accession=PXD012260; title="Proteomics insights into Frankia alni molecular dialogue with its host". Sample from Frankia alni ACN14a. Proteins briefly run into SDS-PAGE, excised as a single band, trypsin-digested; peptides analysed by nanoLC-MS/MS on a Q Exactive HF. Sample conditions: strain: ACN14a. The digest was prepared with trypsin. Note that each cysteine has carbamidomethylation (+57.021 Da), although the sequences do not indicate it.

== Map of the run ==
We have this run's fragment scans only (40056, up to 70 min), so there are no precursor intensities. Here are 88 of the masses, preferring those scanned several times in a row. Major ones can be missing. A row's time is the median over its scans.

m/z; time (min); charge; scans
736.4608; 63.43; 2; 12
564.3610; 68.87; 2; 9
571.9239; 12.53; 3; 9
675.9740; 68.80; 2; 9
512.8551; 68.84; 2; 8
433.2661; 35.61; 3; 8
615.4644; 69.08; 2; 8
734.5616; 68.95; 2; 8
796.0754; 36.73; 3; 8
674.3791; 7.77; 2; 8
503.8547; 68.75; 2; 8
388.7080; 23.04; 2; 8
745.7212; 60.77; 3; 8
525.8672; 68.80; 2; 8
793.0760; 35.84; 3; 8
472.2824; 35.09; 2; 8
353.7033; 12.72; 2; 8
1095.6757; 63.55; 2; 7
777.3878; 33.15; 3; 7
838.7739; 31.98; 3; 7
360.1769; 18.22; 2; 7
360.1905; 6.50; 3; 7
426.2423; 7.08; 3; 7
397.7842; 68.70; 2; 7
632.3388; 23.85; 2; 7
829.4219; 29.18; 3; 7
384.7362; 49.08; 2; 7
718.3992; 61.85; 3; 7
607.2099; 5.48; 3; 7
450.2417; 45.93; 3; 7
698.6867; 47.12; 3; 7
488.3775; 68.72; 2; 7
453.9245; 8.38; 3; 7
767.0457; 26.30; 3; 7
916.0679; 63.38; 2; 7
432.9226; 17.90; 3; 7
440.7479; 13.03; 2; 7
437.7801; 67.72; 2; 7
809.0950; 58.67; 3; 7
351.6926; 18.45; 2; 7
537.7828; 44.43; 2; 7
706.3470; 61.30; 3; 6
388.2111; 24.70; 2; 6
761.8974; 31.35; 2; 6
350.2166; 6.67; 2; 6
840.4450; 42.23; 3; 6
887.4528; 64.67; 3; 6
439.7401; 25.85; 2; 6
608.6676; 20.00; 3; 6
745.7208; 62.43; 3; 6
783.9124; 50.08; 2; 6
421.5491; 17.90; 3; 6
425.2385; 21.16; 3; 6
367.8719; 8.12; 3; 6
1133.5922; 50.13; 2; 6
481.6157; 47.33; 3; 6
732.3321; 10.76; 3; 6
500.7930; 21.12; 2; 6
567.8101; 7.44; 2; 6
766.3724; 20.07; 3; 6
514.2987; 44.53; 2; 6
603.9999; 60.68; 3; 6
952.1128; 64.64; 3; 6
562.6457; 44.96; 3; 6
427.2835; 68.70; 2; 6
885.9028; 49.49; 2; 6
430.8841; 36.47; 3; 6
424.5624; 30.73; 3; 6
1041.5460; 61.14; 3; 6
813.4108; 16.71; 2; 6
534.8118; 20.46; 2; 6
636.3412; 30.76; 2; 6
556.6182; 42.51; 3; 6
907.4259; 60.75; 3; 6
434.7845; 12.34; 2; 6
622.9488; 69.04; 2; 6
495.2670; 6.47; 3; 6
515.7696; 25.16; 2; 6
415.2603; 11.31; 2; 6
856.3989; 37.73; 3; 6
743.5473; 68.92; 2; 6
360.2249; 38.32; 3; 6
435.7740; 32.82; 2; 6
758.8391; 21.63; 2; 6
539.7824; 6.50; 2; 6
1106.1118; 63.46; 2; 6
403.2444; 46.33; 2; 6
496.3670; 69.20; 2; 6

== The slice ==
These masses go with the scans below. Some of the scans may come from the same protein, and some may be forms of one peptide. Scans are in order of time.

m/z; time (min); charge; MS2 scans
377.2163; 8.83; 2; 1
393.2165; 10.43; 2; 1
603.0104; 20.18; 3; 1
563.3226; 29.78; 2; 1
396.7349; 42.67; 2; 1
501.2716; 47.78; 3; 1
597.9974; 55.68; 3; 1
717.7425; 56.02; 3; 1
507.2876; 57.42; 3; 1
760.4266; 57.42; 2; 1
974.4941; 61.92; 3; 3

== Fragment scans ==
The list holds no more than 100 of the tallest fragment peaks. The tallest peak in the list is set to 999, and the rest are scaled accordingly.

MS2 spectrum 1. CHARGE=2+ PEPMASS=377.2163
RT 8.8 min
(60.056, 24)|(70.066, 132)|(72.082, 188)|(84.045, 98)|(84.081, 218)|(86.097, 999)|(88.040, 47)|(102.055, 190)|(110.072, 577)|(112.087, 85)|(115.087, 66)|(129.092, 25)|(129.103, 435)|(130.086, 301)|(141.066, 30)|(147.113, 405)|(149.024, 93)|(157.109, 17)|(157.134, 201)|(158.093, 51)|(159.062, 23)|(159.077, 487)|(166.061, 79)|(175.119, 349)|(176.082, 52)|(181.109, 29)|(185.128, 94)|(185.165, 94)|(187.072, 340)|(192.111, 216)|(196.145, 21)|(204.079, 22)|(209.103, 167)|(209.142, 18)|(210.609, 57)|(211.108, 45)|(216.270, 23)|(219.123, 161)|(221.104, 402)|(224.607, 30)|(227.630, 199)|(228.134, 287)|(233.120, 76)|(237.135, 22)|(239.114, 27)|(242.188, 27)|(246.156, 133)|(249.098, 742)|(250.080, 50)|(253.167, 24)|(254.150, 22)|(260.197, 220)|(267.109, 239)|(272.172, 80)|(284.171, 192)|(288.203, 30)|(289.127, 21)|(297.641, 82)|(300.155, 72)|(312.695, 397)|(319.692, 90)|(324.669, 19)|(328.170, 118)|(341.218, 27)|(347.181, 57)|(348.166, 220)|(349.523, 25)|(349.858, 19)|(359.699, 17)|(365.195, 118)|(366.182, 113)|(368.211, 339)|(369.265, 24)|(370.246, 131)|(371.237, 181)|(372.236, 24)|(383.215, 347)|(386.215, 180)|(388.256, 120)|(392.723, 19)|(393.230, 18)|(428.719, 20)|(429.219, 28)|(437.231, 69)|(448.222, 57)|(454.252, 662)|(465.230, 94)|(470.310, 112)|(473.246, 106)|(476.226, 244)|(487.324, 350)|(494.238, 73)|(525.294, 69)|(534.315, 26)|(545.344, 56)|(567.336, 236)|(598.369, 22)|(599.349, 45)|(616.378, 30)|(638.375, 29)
Match: DAPVVPR
Assignment confidence: tentative
Assigned peaks:
175.12	y1
272.17	y2
371.24	y3
470.31	y4
187.07	b2
157.11	y1-H2O
158.09	y1-NH3
88.04	a1
159.08	a2
368.21	p-H2O(2+)
70.07	imm(P)
72.08	imm(V)
112.09	imm(R-NH3)

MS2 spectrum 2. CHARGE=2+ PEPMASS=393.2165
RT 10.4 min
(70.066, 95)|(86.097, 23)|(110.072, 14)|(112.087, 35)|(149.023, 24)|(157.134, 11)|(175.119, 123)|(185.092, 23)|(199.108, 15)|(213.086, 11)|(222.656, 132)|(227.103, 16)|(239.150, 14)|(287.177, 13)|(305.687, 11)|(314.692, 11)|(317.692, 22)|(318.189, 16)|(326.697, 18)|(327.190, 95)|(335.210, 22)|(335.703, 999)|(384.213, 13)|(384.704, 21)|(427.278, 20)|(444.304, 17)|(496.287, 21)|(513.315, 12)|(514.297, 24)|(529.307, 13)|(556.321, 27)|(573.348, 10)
Match: none found

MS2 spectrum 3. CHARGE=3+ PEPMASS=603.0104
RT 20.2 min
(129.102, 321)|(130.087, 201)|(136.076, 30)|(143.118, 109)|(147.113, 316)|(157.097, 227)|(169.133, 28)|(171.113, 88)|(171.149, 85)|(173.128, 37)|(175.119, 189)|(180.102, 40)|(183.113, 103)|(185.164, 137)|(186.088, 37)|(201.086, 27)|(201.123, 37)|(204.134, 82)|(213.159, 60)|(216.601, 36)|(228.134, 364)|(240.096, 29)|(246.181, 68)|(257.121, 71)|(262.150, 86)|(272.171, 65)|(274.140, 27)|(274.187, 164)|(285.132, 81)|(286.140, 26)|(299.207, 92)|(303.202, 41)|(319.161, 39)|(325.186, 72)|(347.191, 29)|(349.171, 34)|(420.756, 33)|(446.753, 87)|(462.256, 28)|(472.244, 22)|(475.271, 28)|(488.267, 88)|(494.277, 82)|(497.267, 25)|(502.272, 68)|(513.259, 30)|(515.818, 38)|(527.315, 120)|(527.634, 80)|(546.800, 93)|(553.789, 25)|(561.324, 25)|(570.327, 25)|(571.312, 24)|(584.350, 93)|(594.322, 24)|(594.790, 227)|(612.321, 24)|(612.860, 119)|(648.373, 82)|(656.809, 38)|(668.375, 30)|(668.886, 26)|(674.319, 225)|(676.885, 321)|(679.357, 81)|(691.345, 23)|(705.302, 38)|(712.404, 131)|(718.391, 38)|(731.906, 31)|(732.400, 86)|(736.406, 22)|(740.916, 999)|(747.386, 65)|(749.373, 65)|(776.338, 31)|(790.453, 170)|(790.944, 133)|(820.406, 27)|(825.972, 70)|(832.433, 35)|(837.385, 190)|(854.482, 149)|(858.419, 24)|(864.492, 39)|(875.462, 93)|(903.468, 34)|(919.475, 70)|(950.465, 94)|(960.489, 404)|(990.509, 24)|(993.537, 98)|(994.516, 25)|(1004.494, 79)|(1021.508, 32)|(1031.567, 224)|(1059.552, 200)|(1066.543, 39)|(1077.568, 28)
Match: VGAVGAGAGHGPVHVLRPR
Assignment confidence: confident
Assigned peaks:
175.12	y1
272.17	y2
515.82	y9(2+)
584.35	y10(2+)
612.86	y11(2+)
648.37	y12(2+)
676.89	y13(2+)
712.40	y14(2+)
740.92	y15(2+)
790.45	y16(2+)
825.97	y17(2+)
854.48	y18(2+)
157.10	b2
228.13	b3
668.38	y13-NH3(2+)
732.40	y15-NH3(2+)
494.28	b7-H2O
129.10	a2
186.09	int. GAG

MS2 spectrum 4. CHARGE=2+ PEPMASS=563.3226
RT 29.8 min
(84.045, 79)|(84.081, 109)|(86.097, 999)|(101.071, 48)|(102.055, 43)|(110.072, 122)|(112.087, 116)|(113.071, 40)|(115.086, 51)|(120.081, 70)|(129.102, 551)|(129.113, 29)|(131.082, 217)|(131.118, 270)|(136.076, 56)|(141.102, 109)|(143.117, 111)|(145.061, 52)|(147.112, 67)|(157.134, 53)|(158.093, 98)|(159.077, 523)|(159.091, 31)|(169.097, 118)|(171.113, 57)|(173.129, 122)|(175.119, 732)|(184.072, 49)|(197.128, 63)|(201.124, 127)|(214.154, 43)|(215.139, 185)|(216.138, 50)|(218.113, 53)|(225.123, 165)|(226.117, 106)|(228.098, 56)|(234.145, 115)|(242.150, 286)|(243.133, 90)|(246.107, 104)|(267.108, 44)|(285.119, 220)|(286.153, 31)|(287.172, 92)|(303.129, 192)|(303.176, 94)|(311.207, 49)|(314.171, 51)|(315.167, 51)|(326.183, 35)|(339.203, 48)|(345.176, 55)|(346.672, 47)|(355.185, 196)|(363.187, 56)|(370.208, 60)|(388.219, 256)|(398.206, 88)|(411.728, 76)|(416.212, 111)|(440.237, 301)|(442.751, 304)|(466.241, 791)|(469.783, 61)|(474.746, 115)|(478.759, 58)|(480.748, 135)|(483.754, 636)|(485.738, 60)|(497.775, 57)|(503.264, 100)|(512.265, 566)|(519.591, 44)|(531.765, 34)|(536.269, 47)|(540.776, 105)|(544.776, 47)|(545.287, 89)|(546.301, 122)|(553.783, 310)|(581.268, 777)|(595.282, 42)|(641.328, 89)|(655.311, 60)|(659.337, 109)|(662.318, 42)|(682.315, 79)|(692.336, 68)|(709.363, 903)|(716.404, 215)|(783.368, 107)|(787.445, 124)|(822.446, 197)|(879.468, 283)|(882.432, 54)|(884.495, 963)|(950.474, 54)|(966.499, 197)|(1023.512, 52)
Match: IQPAGLSVGQR
Assignment confidence: confident
Assigned peaks:
175.12	y1
303.18	y2
546.30	y5
716.40	y7
787.45	y8
884.50	y9
442.75	y9(2+)
242.15	b2
339.20	b3
158.09	y1-NH3
286.15	y2-NH3
497.78	y10-H2O(2+)
225.12	b2-NH3
214.15	a2
311.21	a3
226.12	int. PAG
84.05	imm(Q-NH3)
86.10	imm(L/I)
101.07	imm(Q)
112.09	imm(R-NH3)
129.11	imm(R)

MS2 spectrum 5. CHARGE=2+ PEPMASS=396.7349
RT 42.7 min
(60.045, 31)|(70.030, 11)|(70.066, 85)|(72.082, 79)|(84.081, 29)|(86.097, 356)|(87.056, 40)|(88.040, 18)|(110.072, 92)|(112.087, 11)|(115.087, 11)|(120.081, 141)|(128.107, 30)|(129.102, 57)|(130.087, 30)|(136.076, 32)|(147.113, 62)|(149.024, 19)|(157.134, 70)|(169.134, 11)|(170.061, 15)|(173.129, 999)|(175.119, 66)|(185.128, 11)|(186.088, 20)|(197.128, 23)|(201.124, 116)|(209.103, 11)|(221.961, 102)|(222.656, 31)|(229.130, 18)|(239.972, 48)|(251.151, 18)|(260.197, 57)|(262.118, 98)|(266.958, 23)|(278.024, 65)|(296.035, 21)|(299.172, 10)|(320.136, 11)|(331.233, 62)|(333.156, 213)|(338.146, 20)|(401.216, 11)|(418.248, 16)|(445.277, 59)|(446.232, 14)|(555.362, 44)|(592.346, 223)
Match: SLFNALK
Assignment confidence: confident
Assigned peaks:
147.11	y1
260.20	y2
331.23	y3
445.28	y4
592.35	y5
201.12	b2
129.10	y1-H2O
130.09	y1-NH3
60.05	a1
173.13	a2
157.13	int. AL-CO
185.13	int. AL
186.09	int. NA
262.12	int. FN
299.17	int. NAL
333.16	int. FNA
84.08	imm(K-NH3)
86.10	imm(L/I)
87.06	imm(N)
120.08	imm(F)

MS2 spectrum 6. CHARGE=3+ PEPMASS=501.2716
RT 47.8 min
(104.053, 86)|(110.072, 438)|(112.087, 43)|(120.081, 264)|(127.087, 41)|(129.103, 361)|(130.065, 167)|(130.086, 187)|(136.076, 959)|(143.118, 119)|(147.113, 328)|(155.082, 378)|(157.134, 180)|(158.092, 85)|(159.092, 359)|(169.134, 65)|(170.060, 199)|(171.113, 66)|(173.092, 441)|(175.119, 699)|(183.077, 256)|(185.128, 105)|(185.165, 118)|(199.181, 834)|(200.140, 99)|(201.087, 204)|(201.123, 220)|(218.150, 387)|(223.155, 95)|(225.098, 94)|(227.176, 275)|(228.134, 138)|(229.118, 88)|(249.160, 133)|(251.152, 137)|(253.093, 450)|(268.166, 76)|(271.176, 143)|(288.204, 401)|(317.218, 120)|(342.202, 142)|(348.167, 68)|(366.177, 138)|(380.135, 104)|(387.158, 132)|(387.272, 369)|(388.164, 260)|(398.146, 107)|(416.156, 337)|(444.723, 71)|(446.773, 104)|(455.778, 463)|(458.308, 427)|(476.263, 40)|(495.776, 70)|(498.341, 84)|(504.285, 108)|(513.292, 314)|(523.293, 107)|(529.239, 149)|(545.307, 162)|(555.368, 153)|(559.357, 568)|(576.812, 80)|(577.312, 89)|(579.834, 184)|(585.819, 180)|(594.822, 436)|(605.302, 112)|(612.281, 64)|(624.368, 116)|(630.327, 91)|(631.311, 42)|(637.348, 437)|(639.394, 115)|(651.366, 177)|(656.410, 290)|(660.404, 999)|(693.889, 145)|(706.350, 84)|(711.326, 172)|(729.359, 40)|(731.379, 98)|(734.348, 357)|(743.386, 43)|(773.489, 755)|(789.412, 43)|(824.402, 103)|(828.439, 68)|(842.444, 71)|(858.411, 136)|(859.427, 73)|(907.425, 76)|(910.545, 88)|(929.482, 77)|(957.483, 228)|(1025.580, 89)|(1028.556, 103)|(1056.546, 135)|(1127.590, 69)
Match: EALYDHLTTAVLR
Assignment confidence: confident
Assigned peaks:
175.12	y1
288.20	y2
387.27	y3
458.31	y4
559.36	y5
660.40	y6
773.49	y7
910.55	y8
455.78	y8(2+)
1025.58	y9
513.29	y9(2+)
594.82	y10(2+)
651.37	y11(2+)
201.09	b2
158.09	y1-NH3
271.18	y2-NH3
446.77	y8-H2O(2+)
504.29	y9-H2O(2+)
585.82	y10-H2O(2+)
183.08	b2-H2O
824.40	b7-H2O
173.09	a2
143.12	int. AV-CO
157.13	int. AL-CO
171.11	int. AV
185.13	int. AL
223.16	int. HL-CO
225.10	int. DH-CO
251.15	int. HL
253.09	int. DH
366.18	int. DHL
416.16	int. YDH
529.24	int. LYDH
110.07	imm(H)
112.09	imm(R-NH3)
136.08	imm(Y)

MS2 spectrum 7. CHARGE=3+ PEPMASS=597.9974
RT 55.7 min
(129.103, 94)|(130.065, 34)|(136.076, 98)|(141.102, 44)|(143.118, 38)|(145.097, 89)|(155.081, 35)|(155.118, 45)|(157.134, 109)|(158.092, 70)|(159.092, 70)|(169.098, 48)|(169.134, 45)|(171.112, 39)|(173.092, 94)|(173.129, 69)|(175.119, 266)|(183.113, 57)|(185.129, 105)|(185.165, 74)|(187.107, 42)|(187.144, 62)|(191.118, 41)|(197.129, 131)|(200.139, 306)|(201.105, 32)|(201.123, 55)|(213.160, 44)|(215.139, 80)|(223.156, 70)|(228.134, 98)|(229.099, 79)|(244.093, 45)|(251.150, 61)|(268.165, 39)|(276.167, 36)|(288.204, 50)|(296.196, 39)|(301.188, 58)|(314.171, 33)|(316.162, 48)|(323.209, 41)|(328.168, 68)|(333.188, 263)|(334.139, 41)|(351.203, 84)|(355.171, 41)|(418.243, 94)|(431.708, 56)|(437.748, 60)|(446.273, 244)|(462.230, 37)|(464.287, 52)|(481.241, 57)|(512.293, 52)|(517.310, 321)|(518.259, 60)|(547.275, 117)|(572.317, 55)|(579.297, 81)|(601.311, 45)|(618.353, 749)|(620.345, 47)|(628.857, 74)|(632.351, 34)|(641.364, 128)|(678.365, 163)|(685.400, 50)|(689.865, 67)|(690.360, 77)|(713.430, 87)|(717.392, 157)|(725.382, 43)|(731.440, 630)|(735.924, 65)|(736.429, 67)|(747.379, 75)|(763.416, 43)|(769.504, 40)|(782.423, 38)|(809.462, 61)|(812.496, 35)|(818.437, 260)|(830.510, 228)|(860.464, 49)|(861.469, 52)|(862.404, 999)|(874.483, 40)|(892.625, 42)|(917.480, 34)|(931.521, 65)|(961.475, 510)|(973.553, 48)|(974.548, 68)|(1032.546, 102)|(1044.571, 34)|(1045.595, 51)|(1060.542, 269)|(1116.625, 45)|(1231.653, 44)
Match: DRFVTAGDVVLTALGTR with an M+1 precursor
Assignment confidence: confident
Assigned peaks:
175.12	y1
276.17	y2
333.19	y3
446.27	y4
517.31	y5
618.35	y6
731.44	y7
830.51	y8
690.36	b6
747.38	b7
862.40	b8
431.71	b8(2+)
961.48	b9
481.24	b9(2+)
1060.54	b10
158.09	y1-NH3
316.16	y3-NH3
713.43	y7-H2O
812.50	y8-H2O
601.31	b5-H2O
1032.55	a10
143.12	int. LG-CO
145.10	int. TA-CO
155.08	int. TA-H2O
157.13	int. AL-CO
171.11	int. LG
173.09	int. TA
173.13	int. VT-CO
183.11	int. VT-H2O
185.13	int. AL
185.17	int. VL-CO
187.14	int. LT-CO
197.13	int. LT-H2O
201.12	int. VT
213.16	int. VL
215.14	int. LT
244.09	int. AGD
314.17	int. DVV

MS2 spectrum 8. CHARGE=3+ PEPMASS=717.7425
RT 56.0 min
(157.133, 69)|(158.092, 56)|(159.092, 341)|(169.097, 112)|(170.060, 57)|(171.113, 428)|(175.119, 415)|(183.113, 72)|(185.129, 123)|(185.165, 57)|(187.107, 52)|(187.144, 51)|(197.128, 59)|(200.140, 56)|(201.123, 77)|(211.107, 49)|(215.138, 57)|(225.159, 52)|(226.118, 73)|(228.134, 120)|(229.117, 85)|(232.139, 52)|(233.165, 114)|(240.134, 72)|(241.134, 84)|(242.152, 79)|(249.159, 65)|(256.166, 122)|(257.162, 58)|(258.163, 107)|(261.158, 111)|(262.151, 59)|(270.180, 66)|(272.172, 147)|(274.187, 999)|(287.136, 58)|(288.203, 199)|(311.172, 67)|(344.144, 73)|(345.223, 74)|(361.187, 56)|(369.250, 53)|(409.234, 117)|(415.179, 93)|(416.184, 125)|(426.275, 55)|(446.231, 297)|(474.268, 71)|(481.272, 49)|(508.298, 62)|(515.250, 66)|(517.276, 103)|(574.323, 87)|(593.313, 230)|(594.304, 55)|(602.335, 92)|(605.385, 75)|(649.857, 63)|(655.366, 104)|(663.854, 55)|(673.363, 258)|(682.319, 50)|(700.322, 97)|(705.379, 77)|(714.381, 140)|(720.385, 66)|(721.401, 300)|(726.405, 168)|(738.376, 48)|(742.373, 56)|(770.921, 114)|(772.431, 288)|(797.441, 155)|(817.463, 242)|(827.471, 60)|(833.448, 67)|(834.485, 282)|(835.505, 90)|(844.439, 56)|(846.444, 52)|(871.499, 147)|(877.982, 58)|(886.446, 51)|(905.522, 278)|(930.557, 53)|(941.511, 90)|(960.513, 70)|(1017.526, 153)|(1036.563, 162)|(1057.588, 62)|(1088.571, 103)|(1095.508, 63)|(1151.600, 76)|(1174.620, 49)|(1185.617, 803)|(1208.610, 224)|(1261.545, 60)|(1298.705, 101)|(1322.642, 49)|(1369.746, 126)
Match: AVVGTGLAIALPAGYAAFVHPR
Assignment confidence: confident
Assigned peaks:
175.12	y1
272.17	y2
409.23	y3
508.30	y4
655.37	y5
726.41	y6
797.44	y7
960.51	y8
1017.53	y9
1088.57	y10
1185.62	y11
593.31	y11(2+)
1298.71	y12
649.86	y12(2+)
1369.75	y13
941.51	y19(2+)
171.11	b2
270.18	b3
158.09	y1-NH3
835.51	b10-H2O
226.12	int. PAG
242.15	int. GLA
256.17	int. VVG
369.25	int. LAIA

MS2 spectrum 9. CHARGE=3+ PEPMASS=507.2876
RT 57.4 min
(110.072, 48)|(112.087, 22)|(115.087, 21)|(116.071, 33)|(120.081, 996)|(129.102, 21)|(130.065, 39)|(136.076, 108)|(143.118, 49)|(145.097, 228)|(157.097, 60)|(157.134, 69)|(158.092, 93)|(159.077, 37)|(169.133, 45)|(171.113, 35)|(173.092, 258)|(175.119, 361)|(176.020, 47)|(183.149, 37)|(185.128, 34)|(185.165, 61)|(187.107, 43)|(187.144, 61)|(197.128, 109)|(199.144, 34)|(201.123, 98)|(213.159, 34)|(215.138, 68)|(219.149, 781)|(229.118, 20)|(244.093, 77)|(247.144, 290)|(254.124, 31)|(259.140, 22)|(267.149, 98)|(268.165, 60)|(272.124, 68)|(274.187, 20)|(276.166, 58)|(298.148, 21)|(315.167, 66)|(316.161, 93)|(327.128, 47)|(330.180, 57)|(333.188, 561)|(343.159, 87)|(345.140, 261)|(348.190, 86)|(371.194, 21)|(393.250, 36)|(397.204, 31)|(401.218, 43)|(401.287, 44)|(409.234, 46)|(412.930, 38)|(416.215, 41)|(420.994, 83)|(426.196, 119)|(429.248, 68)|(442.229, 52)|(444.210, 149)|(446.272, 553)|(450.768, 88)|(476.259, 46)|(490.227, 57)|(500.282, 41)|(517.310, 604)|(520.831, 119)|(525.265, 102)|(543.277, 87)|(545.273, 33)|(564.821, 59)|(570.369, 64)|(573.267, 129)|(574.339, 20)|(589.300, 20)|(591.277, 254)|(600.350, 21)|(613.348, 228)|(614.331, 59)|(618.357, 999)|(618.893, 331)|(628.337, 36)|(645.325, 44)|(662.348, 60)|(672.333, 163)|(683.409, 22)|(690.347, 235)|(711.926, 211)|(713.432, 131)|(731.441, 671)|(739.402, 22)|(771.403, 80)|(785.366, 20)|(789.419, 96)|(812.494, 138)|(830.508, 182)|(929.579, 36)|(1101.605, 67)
Match: FVTAGDVVLTALGTR
Assignment confidence: confident
Assigned peaks:
175.12	y1
276.17	y2
333.19	y3
446.27	y4
517.31	y5
618.36	y6
731.44	y7
830.51	y8
929.58	y9
247.14	b2
348.19	b3
591.28	b6
690.35	b7
789.42	b8
158.09	y1-NH3
259.14	y2-NH3
316.16	y3-NH3
429.25	y4-NH3
500.28	y5-NH3
600.35	y6-H2O
713.43	y7-H2O
812.49	y8-H2O
330.18	b3-H2O
401.22	b4-H2O
573.27	b6-H2O
672.33	b7-H2O
771.40	b8-H2O
219.15	a2
662.35	a7
143.12	int. LG-CO
145.10	int. TA-CO
157.13	int. AL-CO
159.08	int. GT
171.11	int. LG
173.09	int. TA
185.13	int. AL
185.17	int. VL-CO
187.14	int. LT-CO
197.13	int. LT-H2O
199.14	int. VV
201.12	int. VT
213.16	int. VL
215.14	int. LT
244.09	int. AGD
272.12	int. GDV
343.16	int. AGDV
345.14	int. TAGD
371.19	int. GDVV
112.09	imm(R-NH3)
120.08	imm(F)

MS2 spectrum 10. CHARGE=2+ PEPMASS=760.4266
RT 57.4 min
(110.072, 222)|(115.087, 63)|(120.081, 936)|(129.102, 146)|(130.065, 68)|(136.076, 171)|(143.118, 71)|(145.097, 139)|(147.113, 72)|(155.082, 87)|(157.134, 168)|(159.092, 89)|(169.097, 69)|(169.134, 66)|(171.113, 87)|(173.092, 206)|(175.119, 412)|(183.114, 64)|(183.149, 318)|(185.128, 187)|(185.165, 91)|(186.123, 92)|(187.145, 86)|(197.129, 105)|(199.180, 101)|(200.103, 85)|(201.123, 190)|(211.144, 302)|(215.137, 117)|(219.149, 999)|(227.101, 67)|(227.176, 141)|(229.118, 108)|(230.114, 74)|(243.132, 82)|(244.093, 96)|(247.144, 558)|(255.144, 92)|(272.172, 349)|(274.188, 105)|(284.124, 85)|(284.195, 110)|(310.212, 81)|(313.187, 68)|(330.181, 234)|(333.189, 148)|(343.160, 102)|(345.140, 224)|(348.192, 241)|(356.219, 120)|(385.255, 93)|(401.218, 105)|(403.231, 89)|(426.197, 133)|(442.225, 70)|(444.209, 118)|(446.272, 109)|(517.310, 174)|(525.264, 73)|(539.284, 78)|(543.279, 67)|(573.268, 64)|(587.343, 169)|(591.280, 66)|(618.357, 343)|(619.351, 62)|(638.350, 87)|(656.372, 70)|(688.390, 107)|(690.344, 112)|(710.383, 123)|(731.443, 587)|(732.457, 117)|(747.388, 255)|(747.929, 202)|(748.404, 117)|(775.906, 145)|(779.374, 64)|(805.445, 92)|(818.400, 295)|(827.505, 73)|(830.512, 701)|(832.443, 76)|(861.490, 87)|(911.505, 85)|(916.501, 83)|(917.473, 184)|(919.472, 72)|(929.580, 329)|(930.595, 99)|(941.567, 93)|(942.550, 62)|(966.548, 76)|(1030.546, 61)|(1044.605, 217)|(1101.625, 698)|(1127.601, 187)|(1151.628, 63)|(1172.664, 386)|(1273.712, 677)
Same neutral mass as scan 9, at another charge and at about the same time. The peaks in common include that scan's y1, y3, y4, y5, y6, y7, y8 and y9.
Match: FVTAGDVVLTALGTR
Assignment confidence: confident
Assigned peaks:
175.12	y1
333.19	y3
446.27	y4
517.31	y5
618.36	y6
731.44	y7
830.51	y8
929.58	y9
1044.61	y10
1101.63	y11
1172.66	y12
1273.71	y13
247.14	b2
348.19	b3
591.28	b6
690.34	b7
330.18	b3-H2O
401.22	b4-H2O
573.27	b6-H2O
219.15	a2
143.12	int. LG-CO
145.10	int. TA-CO
155.08	int. TA-H2O
157.13	int. AL-CO
171.11	int. LG
173.09	int. TA
183.11	int. VT-H2O
185.13	int. AL
187.15	int. LT-CO
197.13	int. LT-H2O
201.12	int. VT
215.14	int. LT
230.11	int. TAG
244.09	int. AGD
343.16	int. AGDV
345.14	int. TAGD
120.08	imm(F)

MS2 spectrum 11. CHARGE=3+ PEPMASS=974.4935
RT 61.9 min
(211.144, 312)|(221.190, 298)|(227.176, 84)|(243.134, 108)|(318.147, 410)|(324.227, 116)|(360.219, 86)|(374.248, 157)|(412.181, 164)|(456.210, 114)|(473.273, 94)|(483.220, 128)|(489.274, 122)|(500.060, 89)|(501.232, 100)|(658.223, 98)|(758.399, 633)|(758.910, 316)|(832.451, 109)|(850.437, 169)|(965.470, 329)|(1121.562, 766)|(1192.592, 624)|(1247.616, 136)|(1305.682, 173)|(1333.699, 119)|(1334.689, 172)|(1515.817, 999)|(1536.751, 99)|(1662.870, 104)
Match: unknown

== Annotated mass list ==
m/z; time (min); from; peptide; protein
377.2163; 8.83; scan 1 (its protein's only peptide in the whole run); DAPVVPR (uncertain); Oxido-reductase (Q0RMY8), if the peptide is right (rests on one peptide)
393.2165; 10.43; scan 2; unassigned; -
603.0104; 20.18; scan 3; VGAVGAGAGHGPVHVLRPR; Gfo/Idh/MocA-like oxidoreductase N-terminal domain-containing protein (Q0RCU2)
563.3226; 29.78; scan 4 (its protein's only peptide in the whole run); IQPAGLSVGQR; PNPLA domain-containing protein (Q0RUJ2) (rests on one peptide)
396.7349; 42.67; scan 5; SLFNALK; Gfo/Idh/MocA-like oxidoreductase N-terminal domain-containing protein (Q0RCU2)
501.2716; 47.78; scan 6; EALYDHLTTAVLR; Gfo/Idh/MocA-like oxidoreductase N-terminal domain-containing protein (Q0RCU2)
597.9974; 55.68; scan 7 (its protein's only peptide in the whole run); DRFVTAGDVVLTALGTR with an M+1 precursor; Cupin type-2 domain-containing protein (Q0RGV1) (rests on one peptide)
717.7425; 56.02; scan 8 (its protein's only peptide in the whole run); AVVGTGLAIALPAGYAAFVHPR; dut (rests on one peptide)
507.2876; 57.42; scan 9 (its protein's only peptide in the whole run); FVTAGDVVLTALGTR; Cupin type-2 domain-containing protein (Q0RGV1) (rests on one peptide)
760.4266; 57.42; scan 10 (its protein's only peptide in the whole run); FVTAGDVVLTALGTR; Cupin type-2 domain-containing protein (Q0RGV1) (rests on one peptide)
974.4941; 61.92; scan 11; unassigned; -

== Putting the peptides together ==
- Scans 3, 5 and 6: 3 peptides of Gfo/Idh/MocA-like oxidoreductase N-terminal domain-containing protein (FRAAL6108, Q0RCU2). These scans cover residues 244-262, 300-306 and 330-342 of its 392 residues.
- Scans 7, 9 and 10: 2 peptides of Cupin type-2 domain-containing protein (FRAAL4643, Q0RGV1). These scans cover residues 82-98 of its 237 residues.